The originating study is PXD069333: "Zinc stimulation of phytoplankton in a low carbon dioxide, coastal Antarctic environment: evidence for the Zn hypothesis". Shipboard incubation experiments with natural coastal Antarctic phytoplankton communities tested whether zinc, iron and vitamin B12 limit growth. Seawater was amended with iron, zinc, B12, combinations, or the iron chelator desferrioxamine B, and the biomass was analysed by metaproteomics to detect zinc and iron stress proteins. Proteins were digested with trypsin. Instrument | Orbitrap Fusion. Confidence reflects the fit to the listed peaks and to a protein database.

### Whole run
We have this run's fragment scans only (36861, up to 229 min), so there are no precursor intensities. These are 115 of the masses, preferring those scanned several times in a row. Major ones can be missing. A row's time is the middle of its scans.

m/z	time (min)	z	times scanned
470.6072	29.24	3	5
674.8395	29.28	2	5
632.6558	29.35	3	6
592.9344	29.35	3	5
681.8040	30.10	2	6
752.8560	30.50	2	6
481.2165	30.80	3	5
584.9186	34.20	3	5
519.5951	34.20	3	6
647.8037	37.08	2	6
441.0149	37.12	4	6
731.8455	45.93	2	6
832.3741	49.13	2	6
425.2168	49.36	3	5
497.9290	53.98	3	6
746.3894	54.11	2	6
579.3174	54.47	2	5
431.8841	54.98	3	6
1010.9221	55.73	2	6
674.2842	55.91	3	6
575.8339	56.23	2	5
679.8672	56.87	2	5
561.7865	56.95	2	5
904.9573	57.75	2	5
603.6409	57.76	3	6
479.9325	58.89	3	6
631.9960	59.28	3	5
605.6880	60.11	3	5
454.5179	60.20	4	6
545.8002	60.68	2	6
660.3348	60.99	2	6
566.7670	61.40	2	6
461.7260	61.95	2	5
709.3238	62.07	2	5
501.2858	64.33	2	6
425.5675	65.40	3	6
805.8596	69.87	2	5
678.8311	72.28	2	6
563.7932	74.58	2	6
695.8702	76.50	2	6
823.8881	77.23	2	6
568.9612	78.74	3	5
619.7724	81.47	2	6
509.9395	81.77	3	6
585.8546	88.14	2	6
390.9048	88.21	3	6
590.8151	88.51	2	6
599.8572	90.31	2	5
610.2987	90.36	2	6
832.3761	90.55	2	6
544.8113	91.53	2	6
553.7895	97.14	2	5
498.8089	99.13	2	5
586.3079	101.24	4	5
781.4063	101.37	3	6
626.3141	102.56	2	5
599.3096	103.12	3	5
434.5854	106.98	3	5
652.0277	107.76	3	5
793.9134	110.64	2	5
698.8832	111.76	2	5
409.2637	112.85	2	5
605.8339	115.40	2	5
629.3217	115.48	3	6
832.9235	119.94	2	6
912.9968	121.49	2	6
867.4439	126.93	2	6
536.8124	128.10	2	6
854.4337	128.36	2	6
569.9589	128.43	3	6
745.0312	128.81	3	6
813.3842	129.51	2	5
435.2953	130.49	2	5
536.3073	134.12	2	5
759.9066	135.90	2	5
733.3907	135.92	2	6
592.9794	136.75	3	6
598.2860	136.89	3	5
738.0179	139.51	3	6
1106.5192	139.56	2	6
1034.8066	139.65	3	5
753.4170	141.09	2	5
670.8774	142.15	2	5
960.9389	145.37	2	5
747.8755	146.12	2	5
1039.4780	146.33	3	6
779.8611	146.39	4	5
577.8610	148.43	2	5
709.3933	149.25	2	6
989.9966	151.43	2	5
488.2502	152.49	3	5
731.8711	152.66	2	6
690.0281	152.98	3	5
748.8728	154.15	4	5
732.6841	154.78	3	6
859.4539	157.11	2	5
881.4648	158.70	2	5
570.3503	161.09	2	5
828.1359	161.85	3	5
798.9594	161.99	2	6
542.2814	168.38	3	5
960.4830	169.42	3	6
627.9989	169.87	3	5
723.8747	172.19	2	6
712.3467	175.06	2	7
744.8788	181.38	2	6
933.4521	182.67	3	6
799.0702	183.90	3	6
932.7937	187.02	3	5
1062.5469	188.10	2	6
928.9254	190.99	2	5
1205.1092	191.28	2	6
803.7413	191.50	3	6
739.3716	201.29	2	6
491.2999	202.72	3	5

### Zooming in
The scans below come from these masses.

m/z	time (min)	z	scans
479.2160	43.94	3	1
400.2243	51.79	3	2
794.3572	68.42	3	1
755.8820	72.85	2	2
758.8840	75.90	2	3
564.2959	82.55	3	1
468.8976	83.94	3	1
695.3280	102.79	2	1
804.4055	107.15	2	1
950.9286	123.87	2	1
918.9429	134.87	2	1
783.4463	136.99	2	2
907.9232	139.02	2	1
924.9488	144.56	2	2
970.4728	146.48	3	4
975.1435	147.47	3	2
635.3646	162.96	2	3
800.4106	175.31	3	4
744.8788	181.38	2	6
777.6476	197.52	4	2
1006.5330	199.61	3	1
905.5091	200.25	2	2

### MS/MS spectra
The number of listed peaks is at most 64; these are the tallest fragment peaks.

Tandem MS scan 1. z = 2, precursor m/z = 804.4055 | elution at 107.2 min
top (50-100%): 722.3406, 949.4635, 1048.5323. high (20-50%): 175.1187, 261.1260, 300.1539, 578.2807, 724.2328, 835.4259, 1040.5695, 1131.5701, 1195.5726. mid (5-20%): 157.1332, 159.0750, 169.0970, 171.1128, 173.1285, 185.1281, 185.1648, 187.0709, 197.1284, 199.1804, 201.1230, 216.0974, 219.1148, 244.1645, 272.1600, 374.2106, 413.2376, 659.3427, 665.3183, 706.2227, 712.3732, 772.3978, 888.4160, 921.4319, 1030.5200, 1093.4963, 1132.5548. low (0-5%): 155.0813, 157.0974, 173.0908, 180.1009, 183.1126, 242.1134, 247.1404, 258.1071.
Ion assignments: a2 = 159.0750, IG internal = 171.1128, y1 = 175.1187, b2 = 187.0709, TGG internal = 216.0974, LM(ox) internal = 261.1260, a3 = 272.1600, b3 = 300.1539, ILM(ox) internal = 374.2106, b4 = 413.2376, y6 = 578.2807, b6 = 659.3427, y7 = 665.3183, y8 = 722.3406, y9 = 835.4259, y10 = 949.4635, b10 = 1030.5200, y11 = 1048.5323, b11 = 1131.5701, y12 = 1195.5726
Proposed peptide: GEILM(ox)VNIGSTSTGGR
How sure: firm

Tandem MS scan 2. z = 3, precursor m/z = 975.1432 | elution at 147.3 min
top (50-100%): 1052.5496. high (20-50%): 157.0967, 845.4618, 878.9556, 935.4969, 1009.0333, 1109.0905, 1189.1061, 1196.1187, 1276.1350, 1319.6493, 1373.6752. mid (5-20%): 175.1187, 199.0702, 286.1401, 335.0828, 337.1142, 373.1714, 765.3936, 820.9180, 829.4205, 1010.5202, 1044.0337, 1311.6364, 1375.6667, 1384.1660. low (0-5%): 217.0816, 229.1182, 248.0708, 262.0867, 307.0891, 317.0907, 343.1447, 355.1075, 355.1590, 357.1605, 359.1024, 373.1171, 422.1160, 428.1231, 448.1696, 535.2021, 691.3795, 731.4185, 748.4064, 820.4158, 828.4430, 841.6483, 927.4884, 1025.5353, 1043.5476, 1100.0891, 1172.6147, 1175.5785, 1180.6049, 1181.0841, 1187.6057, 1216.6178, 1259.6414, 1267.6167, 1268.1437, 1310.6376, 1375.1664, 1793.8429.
Ion assignments: b2 = 157.0967, y1 = 175.1187, ES-H2O internal = 199.0702, ES internal = 217.0816, VE internal = 229.1182, SC(pam) internal = 262.0867, b3 = 286.1401, C(pam)C(cam)-CO internal = 307.0891, C(pam)C(cam) internal = 335.0828, b4-H2O = 355.1590, b4 = 373.1714, SC(pam)C(cam) internal = 422.1160, C(pam)C(cam)L internal = 448.1696, SC(pam)C(cam)L internal = 535.2021, y6 = 748.4064, y13++ = 765.3936, y14-H2O++ = 820.4158, y14-H2O++ M+1 = 820.9180, y7-NH3 = 828.4430, y14++ = 829.4205, y7 = 845.4618, y15++ = 878.9556, y16++ = 935.4969, y17++ = 1009.0333, y18-H2O++ = 1043.5476, y18-NH3++ = 1044.0337, y18++ = 1052.5496, y19-H2O++ = 1100.0891, y19++ = 1109.0905, y10 = 1175.5785, y20++ = 1189.1061, y21-NH3++ = 1267.6167, y21++ = 1276.1350, y22-H2O++ = 1310.6376, y22++ = 1319.6493, y12 = 1373.6752, b24++ = 1375.1664, y23++ = 1384.1660
Proposed peptide: GVESC(pam)C(cam)LSFIVQRPTSNEPGFQLQR
How sure: good

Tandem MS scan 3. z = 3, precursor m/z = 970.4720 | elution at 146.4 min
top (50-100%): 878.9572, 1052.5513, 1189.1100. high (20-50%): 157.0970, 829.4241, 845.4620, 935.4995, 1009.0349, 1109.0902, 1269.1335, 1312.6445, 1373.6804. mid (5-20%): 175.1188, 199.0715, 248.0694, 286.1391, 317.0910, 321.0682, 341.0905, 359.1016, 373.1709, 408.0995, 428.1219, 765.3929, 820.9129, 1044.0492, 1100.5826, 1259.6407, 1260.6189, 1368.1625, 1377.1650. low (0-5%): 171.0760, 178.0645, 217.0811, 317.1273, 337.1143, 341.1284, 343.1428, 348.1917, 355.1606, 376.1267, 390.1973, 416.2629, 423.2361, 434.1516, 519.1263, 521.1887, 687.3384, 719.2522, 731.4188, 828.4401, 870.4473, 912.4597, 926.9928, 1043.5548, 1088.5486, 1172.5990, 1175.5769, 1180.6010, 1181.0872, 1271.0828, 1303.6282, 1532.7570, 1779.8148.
Relative to scan 2, this peptide measures about 14.01 Da lighter. The peaks in common include that scan's y13++, y14++, y15++, y16++, y17++, y18++, y19++ and y20++. Moved by the same mass, divided by the ion's charge: that scan's b24++ to 1368.1625, y21++ to 1269.1335, y22++ to 1312.6445, y23++ to 1377.1650.
Ion assignments: b2 = 157.0970, y1 = 175.1188, ES-H2O internal = 199.0715, ES internal = 217.0811, SC(cam) internal = 248.0694, b3 = 286.1391, C(cam)C(cam) internal = 321.0682, LSF internal = 348.1917, b4-H2O = 355.1606, b4 = 373.1709, SC(cam)C(cam) internal = 408.0995, y3 = 416.2629, y7++ = 423.2361, C(cam)C(cam)L internal = 434.1516, y12++ = 687.3384, y13++ = 765.3929, y14-NH3++ = 820.9129, y7-NH3 = 828.4401, y14++ = 829.4241, y7 = 845.4620, y15-NH3++ = 870.4473, y15++ = 878.9572, y16-NH3++ = 926.9928, y16++ = 935.4995, y17++ = 1009.0349, y18-H2O++ = 1043.5548, y18-NH3++ = 1044.0492, y18++ = 1052.5513, y9 = 1088.5486, y19-NH3++ = 1100.5826, y19++ = 1109.0902, y10 = 1175.5769, y20-NH3++ = 1180.6010, y20++ = 1189.1100, y21-NH3++ = 1260.6189, y21++ = 1269.1335, y22-H2O++ = 1303.6282, y22++ = 1312.6445, b24++ = 1368.1625, y12 = 1373.6804, y23++ = 1377.1650
Proposed peptide: GVESC(cam)C(cam)LSFIVQRPTSNEPGFQLQR
How sure: firm

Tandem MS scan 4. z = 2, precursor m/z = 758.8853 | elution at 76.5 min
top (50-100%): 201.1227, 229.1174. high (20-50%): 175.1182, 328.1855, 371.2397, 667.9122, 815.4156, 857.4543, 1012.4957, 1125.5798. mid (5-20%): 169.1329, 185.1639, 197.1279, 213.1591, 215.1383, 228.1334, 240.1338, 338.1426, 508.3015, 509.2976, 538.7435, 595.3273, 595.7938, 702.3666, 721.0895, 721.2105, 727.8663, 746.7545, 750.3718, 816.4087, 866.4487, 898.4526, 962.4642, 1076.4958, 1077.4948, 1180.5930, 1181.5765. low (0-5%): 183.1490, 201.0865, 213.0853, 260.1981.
Ion assignments: PV-CO internal = 169.1329, y1 = 175.1182, LV-CO internal = 185.1639, PV internal = 197.1279, a2 = 201.1227, LV internal = 213.1591, LN internal = 228.1334, b2 = 229.1174, b3 = 328.1855, y3 = 371.2397, y4 = 508.3015, y9++ = 538.7435, y5 = 595.3273, prec-NH3++ = 750.3718, y7 = 815.4156, y8-CH4SO = 898.4526, y8 = 962.4642, y9-CH4SO = 1012.4957, y9 = 1076.4958, y9 M+1 = 1077.4948, y10-CH4SO = 1125.5798
Proposed peptide: DLVLNM(ox)GYSHPVR
How sure: firm

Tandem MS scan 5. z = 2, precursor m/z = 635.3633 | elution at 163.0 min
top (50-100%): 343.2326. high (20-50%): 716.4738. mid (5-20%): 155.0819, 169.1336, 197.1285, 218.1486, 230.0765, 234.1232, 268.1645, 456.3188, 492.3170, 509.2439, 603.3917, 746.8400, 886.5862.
Ion assignments: GP internal = 155.0819, PV-CO internal = 169.1336, PV internal = 197.1285, b2 = 230.0765, PGI internal = 268.1645, y3 = 343.2326, y4 = 456.3188, y9++ = 492.3170, y5 = 603.3917, y6 = 716.4738, y8 = 886.5862
Proposed peptide: DNGPGILFLPVK
How sure: firm

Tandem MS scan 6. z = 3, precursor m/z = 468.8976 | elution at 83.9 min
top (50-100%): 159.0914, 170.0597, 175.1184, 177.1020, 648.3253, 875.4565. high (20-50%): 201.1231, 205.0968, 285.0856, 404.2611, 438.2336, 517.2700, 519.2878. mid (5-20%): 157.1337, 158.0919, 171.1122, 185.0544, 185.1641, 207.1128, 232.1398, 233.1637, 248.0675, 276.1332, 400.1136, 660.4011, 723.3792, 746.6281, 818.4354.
Ion assignments: y1-NH3 = 158.0919, W immonium = 159.0914, IG internal = 171.1122, y1 = 175.1184, y3 = 404.2611, y8++ = 438.2336, y4 = 519.2878, y5 = 648.3253, y7 = 818.4354, y8 = 875.4565
Proposed peptide: WDDIGGLEDTKR
How sure: firm

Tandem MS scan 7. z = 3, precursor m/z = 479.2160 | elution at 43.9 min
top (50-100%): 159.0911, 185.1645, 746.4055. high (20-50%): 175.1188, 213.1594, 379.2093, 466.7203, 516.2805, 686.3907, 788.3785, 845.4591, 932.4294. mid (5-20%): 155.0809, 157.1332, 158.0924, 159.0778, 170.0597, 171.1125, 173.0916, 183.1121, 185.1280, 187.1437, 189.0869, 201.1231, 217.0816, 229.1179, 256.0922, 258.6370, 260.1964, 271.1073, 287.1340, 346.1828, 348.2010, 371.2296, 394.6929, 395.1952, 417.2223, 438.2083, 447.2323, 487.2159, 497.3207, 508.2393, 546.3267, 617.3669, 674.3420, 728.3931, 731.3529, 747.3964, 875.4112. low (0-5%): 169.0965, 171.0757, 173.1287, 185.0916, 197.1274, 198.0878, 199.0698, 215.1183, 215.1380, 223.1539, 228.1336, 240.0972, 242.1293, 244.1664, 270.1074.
Ion assignments: y1-NH3 = 158.0924, W immonium = 159.0911, y1 = 175.1188, y4++ = 258.6370, y3 = 379.2093, y8++ = 394.6929, y9++ = 438.2083, y10++ = 466.7203, y11-H2O++ = 508.2393, y6 = 674.3420, y7 = 731.3529, y8 = 788.3785, y9 = 875.4112, y10 = 932.4294
Proposed peptide: WTDTGSGGGTHGFR
How sure: firm

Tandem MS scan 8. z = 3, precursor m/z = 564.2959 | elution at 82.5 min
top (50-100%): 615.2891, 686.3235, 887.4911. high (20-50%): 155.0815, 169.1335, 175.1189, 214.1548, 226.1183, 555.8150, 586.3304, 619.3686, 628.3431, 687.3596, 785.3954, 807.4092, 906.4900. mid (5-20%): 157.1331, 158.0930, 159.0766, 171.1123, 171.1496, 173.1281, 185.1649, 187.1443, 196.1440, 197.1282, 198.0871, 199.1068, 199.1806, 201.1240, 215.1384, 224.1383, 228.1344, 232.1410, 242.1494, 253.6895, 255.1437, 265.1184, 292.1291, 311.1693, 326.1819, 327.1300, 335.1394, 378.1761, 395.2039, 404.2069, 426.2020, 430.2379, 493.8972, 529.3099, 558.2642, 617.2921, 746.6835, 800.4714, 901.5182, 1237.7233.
Ion assignments: y1-NH3 = 158.0930, y1 = 175.1189, VAG internal = 228.1344, y2 = 232.1410, AGY internal = 292.1291, y3-NH3 = 378.1761, y3 = 395.2039, b7++ = 404.2069, y4 = 558.2642, y5 = 615.2891, y6 = 686.3235, y7 = 785.3954, b7 = 807.4092, b8 = 906.4900
Proposed peptide: VSQHNIQVVAGYYGR
How sure: firm

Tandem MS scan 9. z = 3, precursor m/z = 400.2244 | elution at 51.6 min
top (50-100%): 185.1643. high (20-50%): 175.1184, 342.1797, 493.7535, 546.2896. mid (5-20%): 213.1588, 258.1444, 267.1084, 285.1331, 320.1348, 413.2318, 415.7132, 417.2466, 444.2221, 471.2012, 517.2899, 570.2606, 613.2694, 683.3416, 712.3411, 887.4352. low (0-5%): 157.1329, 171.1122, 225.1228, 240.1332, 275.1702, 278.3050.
Ion assignments: a2 = 185.1643, b2 = 213.1588, y2-NH3 = 258.1444, HE internal = 267.1084, y2 = 275.1702, FH internal = 285.1331, y6++ = 342.1797, y7++ = 415.7132, y4 = 417.2466, y8++ = 444.2221, GFHE internal = 471.2012, y9++ = 493.7535, y5 = 546.2896, y6 = 683.3416, y8 = 887.4352
Proposed peptide: VIVGFHEAAQK
How sure: firm

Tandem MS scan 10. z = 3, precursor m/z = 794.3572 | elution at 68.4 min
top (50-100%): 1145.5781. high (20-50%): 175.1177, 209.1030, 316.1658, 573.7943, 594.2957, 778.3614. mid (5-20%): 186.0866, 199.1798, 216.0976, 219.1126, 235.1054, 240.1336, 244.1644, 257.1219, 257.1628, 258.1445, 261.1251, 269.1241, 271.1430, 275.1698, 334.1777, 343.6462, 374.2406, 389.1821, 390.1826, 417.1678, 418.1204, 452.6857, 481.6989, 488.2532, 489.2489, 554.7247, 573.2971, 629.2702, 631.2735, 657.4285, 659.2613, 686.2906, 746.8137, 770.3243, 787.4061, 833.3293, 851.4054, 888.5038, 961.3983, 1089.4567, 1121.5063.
Ion assignments: GQ internal = 186.0866, b2 = 209.1030, y4++ = 244.1644, y2-H2O = 257.1628, y2-NH3 = 258.1445, y2 = 275.1698, y3 = 374.2406, b8++ = 417.1678, PC(cam)C(cam) internal = 418.1204, b9++ = 452.6857, y10++ = 573.2971, y6 = 657.4285, PC(cam)C(cam)AGL internal = 659.2613, b8 = 833.3293, y8 = 888.5038, b10 = 961.3983, b11 = 1089.4567, y10 = 1145.5781
Proposed peptide: AHSSM(diox)VGMAGQM(ox)PC(cam)C(cam)AGLLVQK
How sure: tentative
Alternative assignments: AHSSMVGM(diox)AGQM(ox)PC(cam)C(cam)AGLLVQK [tentative]

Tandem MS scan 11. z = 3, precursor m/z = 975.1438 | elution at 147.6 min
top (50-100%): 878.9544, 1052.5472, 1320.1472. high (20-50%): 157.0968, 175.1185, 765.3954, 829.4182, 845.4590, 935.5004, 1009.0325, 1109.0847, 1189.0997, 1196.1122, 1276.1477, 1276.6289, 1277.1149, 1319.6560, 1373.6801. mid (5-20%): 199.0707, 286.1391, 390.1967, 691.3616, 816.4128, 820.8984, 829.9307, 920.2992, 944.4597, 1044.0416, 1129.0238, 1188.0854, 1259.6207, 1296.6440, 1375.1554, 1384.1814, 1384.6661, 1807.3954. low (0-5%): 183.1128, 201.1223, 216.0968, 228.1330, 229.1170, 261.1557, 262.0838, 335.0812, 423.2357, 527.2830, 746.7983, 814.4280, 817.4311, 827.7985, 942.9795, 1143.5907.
Same precursor as scan 2 and at about the same time. A modification may sit on another residue here, which would move the fragments between the two sites. Recurring here: scan 2's y15++, y16++, y17++, y18++, y19++, y21++, y22++ and y23++.
Ion assignments: b2 = 157.0968, y1 = 175.1185, LS-H2O internal = 183.1128, LS internal = 201.1223, VQ internal = 228.1330, VE internal = 229.1170, b3 = 286.1391, C(cam)C(pam) internal = 335.0812, y7++ = 423.2357, y13++ = 765.3954, y14-NH3++ = 820.8984, y14++ = 829.4182, y7 = 845.4590, y15++ = 878.9544, y16++ = 935.5004, y17++ = 1009.0325, y18-NH3++ = 1044.0416, y18++ = 1052.5472, y19++ = 1109.0847, y20++ = 1196.1122, y21++ = 1276.1477, y11 = 1276.6289, y22++ = 1319.6560, y22++ M+1 = 1320.1472, y12 = 1373.6801, b24++ = 1375.1554, y23++ = 1384.1814
Proposed peptide: GVESC(cam)C(pam)LSFIVQRPTSNEPGFQLQR
How sure: good

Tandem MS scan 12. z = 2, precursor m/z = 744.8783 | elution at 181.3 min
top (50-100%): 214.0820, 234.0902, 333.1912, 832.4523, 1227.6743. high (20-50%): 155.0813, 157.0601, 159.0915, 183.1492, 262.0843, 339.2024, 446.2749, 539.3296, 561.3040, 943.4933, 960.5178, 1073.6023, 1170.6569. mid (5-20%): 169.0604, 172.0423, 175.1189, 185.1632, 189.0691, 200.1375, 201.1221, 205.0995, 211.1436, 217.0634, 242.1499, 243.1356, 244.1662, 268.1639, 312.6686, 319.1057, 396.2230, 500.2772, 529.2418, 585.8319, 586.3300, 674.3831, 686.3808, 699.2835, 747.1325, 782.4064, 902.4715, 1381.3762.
Ion assignments: no ion series assigned
Proposed peptide: unassigned

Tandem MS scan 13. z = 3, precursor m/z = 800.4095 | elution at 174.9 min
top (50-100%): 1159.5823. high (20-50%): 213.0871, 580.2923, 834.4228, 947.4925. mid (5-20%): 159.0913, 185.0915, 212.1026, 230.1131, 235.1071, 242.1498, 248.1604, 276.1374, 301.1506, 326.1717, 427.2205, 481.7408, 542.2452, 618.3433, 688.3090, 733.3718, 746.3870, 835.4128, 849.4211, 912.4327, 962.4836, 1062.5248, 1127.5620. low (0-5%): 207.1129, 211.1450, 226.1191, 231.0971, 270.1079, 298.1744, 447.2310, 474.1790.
Ion assignments: PD-CO internal = 185.0915, FS-CO internal = 207.1129, LP internal = 211.1450, TQ-H2O internal = 212.1026, PD internal = 213.0871, TQ internal = 230.1131, FS internal = 235.1071, QI internal = 242.1498, y2 = 248.1604, b2 = 276.1374, b5-NH3++ = 301.1506, LPD internal = 326.1717, PDLT internal = 427.2205, b8++ = 447.2310, TDEQ internal = 474.1790, b9-H2O++ = 481.7408, PDLTD internal = 542.2452, y10++ = 580.2923, y5 = 618.3433, y6 = 733.3718, b7 = 746.3870, y7 = 834.4228, y8 = 947.4925, b9-H2O = 962.4836, y9 = 1062.5248, b10 = 1127.5620, y10 = 1159.5823
Proposed peptide: M(ox)KLTQGAFSFLPDLTDEQITK
How sure: firm

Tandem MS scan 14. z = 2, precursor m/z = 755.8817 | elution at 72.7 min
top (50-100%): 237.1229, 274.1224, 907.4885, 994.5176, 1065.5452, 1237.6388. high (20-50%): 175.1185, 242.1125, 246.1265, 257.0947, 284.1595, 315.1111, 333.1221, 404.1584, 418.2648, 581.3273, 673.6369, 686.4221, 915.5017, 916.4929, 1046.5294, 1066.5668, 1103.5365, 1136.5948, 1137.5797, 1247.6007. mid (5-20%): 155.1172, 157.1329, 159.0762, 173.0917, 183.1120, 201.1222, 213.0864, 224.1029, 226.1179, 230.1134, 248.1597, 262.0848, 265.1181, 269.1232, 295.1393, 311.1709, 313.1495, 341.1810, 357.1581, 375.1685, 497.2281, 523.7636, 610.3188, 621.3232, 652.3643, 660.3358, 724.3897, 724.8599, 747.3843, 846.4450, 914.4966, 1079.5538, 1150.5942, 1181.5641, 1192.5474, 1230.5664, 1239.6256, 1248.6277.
Ion assignments: AAS internal = 230.1134, a2 = 246.1265, y2 = 248.1597, b2 = 274.1224, C(cam)TA-H2O internal = 315.1111, C(cam)TA internal = 333.1221, b3-H2O = 357.1581, b3 = 375.1685, C(cam)TAA internal = 404.1584, y4 = 418.2648, y5 = 581.3273, y13-H2O++ = 610.3188, y6 = 652.3643, y9 = 907.4885, y10 = 994.5176, y11 = 1065.5452, y12 = 1136.5948, y13 = 1237.6388
Proposed peptide: IC(cam)TAASPSAAYGITK
How sure: firm

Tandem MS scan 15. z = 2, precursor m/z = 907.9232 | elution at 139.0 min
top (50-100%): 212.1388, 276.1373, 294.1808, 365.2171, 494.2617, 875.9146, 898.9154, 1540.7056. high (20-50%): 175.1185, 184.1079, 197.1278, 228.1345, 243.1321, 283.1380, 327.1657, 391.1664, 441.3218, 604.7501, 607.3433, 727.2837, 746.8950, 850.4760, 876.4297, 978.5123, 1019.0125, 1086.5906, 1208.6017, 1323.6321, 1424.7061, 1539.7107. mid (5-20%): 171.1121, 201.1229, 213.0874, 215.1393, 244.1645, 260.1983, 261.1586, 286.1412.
Ion assignments: b2-CH4SO = 212.1388, EL-CO internal = 215.1393, EL internal = 243.1321, b2 = 276.1373, y2 = 294.1808, b3-CH4SO = 327.1657, y3 = 365.2171, b3 = 391.1664, y4 = 494.2617, b10++ = 604.7501, y5 = 607.3433, prec-H2O++ = 898.9154, y8 = 978.5123, y10 = 1208.6017, y11 = 1323.6321, y13 = 1539.7107
Proposed peptide: M(ox)KDTDTEEELIEAFK
How sure: firm

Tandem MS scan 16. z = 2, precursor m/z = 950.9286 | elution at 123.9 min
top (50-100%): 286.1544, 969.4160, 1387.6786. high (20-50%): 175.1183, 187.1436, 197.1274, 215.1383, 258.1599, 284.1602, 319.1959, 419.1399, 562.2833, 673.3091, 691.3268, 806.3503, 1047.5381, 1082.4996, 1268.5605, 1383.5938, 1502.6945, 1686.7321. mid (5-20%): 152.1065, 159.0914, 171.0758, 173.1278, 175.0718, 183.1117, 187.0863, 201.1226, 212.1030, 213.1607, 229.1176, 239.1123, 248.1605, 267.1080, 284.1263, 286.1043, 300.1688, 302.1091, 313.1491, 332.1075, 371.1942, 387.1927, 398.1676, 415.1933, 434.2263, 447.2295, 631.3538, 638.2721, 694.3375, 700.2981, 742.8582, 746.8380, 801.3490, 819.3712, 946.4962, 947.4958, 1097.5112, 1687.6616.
Ion assignments: W immonium = 159.0914, SS internal = 175.0718, a2 = 187.1436, b2-H2O = 197.1274, b2 = 215.1383, y2 = 248.1605, b3-H2O = 284.1602, WL internal = 300.1688, y3 = 319.1959, SED internal = 332.1075, b4-H2O = 371.1942, SSED internal = 419.1399, y4 = 434.2263, y6 = 562.2833, y7-H2O = 673.3091, y7 = 691.3268, b7-H2O = 801.3490, y8 = 806.3503, y9 = 969.4160, y10 = 1082.4996, y11 = 1268.5605, y12 = 1383.5938, y15 = 1686.7321
Proposed peptide: LTSSEDWLYDEGADATK
How sure: firm

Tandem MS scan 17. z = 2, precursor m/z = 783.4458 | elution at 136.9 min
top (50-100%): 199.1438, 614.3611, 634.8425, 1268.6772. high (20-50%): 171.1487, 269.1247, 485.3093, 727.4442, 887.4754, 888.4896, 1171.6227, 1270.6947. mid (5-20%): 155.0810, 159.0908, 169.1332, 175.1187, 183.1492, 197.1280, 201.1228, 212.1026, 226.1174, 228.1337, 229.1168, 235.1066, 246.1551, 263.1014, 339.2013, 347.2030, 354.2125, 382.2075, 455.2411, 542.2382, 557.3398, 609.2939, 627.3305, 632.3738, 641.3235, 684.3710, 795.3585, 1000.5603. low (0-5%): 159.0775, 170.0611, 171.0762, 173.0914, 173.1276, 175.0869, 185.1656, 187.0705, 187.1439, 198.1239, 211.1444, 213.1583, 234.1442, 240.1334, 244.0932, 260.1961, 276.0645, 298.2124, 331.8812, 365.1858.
Ion assignments: PG internal = 155.0810, VP-CO internal = 169.1332, a2 = 171.1487, AT internal = 173.0914, y1 = 175.1187, PI-CO internal = 183.1492, VP internal = 197.1280, b2 = 199.1438, PI internal = 211.1444, NL internal = 228.1337, PGN internal = 269.1247, b3 = 298.2124, GPIA internal = 339.2013, y3 = 347.2030, PGNL internal = 382.2075, PGNLC(cam) internal = 542.2382, y5 = 557.3398, y6 = 614.3611, y12++ = 634.8425, y13++ = 684.3710, y7 = 727.4442, y8 = 887.4754, y9 = 1000.5603, y11 = 1171.6227, y12 = 1268.6772
Proposed peptide: VVVPGNLC(cam)IGPIATR
How sure: firm

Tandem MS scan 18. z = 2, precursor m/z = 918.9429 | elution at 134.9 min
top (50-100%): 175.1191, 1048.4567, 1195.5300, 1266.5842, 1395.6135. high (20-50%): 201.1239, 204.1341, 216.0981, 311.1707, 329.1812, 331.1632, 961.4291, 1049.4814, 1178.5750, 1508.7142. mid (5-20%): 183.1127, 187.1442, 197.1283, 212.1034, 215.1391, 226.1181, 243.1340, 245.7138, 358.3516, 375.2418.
Ion assignments: y1 = 175.1191, SL-H2O internal = 183.1127, SL internal = 201.1239, LE-CO internal = 215.1391, b2 = 216.0981, LE internal = 243.1340, b3-H2O = 311.1707, b3 = 329.1812, y9 = 961.4291, y10 = 1048.4567, y11 = 1195.5300, y12 = 1266.5842, y13 = 1395.6135, y14 = 1508.7142
Proposed peptide: QSLLEAFSGSEAAQNER
How sure: firm

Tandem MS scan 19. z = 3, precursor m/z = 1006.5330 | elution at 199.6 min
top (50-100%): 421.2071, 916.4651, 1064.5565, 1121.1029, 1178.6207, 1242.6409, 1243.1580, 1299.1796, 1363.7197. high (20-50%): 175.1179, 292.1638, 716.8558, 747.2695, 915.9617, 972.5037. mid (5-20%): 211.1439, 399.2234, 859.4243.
Ion assignments: y1 = 175.1179, b2 = 292.1638, LGLD internal = 399.2234, b3 = 421.2071, y12++ = 716.8558, y15++ = 859.4243, y16++ = 915.9617, y17++ = 972.5037, y19++ = 1064.5565, y20++ = 1121.1029, y21++ = 1178.6207, y22++ = 1242.6409, y23++ = 1299.1796, y24++ = 1363.7197
Proposed peptide: YKELQDIIAILGLDELSEEDRQTVAR
How sure: good

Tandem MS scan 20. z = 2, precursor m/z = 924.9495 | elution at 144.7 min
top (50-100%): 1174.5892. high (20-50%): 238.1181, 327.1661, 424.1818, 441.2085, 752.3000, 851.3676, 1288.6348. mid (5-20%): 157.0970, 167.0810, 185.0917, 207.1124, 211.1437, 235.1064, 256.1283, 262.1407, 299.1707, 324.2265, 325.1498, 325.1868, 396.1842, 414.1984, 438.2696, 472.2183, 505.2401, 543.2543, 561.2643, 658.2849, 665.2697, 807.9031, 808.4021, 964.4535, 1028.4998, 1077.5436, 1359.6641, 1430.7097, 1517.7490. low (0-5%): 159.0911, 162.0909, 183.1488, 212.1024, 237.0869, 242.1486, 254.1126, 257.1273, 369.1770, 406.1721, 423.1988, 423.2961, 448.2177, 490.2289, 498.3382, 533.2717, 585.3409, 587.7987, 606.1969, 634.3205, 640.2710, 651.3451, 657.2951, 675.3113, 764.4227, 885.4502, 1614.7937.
Ion assignments: SP-CO internal = 157.0970, W immonium = 159.0911, SP-H2O internal = 167.0810, PL-CO internal = 183.1488, SP internal = 185.0917, a2 = 207.1124, PL internal = 211.1437, NP internal = 212.1024, b2 = 235.1064, PSA-H2O internal = 238.1181, PSA internal = 256.1283, y2 = 262.1407, PLI internal = 324.2265, NPL internal = 325.1868, PSAA internal = 327.1661, PLIV internal = 423.2961, NPLI internal = 438.2696, PSAAN internal = 441.2085, y3 = 448.2177, b5-H2O = 472.2183, b5 = 490.2289, y4 = 505.2401, a6 = 533.2717, b6-H2O = 543.2543, b6 = 561.2643, y10++ = 587.7987, b7-H2O = 657.2951, b7-NH3 = 658.2849, y5 = 665.2697, b7 = 675.3113, y6 = 752.3000, y15++ = 807.9031, y15++ M+1 = 808.4021, y7 = 851.3676, b9 = 885.4502, y8 = 964.4535, y9 = 1077.5436, y10 = 1174.5892, y11 = 1288.6348, y12 = 1359.6641, y13 = 1430.7097, y14 = 1517.7490, y15 = 1614.7937
Proposed peptide: FSPSAANPLIVSC(cam)GWDK
How sure: firm

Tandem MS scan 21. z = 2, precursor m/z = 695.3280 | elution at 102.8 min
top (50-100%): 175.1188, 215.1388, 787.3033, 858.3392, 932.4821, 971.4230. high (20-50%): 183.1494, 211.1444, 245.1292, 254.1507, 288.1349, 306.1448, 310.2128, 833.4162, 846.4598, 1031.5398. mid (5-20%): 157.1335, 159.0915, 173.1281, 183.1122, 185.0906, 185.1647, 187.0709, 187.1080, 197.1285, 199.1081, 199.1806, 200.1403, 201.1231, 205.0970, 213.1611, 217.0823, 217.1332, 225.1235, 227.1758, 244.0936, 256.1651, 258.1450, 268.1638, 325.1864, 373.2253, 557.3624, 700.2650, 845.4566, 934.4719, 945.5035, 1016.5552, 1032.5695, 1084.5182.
Ion assignments: y1 = 175.1188, b2 = 205.0970, b3-H2O = 288.1349, b3 = 306.1448, y5 = 700.2650, y6 = 787.3033, y7 = 858.3392, y8 = 971.4230, y9 = 1084.5182
Proposed peptide: FGTLLASC(cam)SYDR
How sure: firm

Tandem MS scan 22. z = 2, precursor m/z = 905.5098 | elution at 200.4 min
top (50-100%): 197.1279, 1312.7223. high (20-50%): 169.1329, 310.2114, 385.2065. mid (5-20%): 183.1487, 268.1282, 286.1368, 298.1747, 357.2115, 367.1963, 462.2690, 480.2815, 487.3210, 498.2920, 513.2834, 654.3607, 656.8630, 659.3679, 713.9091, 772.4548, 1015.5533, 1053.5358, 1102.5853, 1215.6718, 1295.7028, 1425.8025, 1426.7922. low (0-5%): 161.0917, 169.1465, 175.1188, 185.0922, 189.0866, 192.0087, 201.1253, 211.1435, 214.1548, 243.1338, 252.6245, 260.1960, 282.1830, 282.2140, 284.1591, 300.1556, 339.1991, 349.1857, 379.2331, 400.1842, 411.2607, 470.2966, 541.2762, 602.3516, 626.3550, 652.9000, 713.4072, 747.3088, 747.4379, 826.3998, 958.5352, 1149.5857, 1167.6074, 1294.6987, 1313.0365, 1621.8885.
Ion assignments: a2 = 161.0917, PV-CO internal = 169.1329, LP-CO internal = 183.1487, b2 = 189.0866, PV internal = 197.1279, LP internal = 211.1435, y2 = 260.1960, b3-H2O = 268.1282, b3 = 286.1368, TPV internal = 298.1747, PVL internal = 310.2114, a4 = 357.2115, b4-H2O = 367.1963, b4 = 385.2065, IGDN internal = 400.1842, TPVL internal = 411.2607, y4-NH3 = 470.2966, b5-H2O = 480.2815, y4 = 487.3210, b5 = 498.2920, PLSGW internal = 541.2762, y5 = 602.3516, PLSGWI internal = 654.3607, y12++ = 656.8630, y6 = 659.3679, y13++ = 713.4072, y13++ M+1 = 713.9091, y7 = 772.4548, y8 = 958.5352, y9 = 1015.5533, y10 = 1102.5853, y11 = 1215.6718, y12-H2O = 1294.6987, y12-NH3 = 1295.7028, y12 = 1312.7223, y13 = 1425.8025
Proposed peptide: STPVLPLSGWIGDNLLK
How sure: firm

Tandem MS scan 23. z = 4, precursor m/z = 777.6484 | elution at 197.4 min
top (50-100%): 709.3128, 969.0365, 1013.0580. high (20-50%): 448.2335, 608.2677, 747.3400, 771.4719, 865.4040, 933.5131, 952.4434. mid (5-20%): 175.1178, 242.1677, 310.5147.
Ion assignments: y1 = 175.1178, y3 = 448.2335, y4 = 608.2677, y5 = 709.3128, y7 = 865.4040, y8 = 952.4434
Proposed peptide: TLKLANPTFGDLNHLISATM(ox)SGVTC(cam)C(cam)LR as its M+1 isotope
How sure: speculative
Alternative assignments: TLKLTTPTFGDLNHLVAAVM(ox)SATTC(cam)C(cam)LR [speculative]; TLKLANP(ox)TFGDLNHLISATMSGVTC(cam)C(cam)LR as its M+1 isotope [speculative]

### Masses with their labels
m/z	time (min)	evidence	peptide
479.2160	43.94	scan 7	WTDTGSGGGTHGFR
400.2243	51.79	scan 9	VIVGFHEAAQK
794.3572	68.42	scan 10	AHSSM(diox)VGMAGQM(ox)PC(cam)C(cam)AGLLVQK (site uncertain)
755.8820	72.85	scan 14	IC(cam)TAASPSAAYGITK
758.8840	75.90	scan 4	DLVLNM(ox)GYSHPVR
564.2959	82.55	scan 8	VSQHNIQVVAGYYGR
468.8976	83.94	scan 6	WDDIGGLEDTKR
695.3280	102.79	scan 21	FGTLLASC(cam)SYDR
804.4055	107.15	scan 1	GEILM(ox)VNIGSTSTGGR
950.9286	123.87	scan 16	LTSSEDWLYDEGADATK
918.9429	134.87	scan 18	QSLLEAFSGSEAAQNER
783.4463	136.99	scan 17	VVVPGNLC(cam)IGPIATR
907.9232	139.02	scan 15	M(ox)KDTDTEEELIEAFK
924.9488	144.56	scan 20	FSPSAANPLIVSC(cam)GWDK
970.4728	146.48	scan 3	GVESC(cam)C(cam)LSFIVQRPTSNEPGFQLQR
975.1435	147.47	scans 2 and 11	GVESC(pam)C(cam)LSFIVQRPTSNEPGFQLQR
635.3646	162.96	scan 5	DNGPGILFLPVK
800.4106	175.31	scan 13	M(ox)KLTQGAFSFLPDLTDEQITK
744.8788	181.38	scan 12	no label
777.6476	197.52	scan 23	TLKLANPTFGDLNHLISATM(ox)SGVTC(cam)C(cam)LR as its M+1 isotope (only a guess)
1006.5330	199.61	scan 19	YKELQDIIAILGLDELSEEDRQTVAR
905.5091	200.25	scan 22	STPVLPLSGWIGDNLLK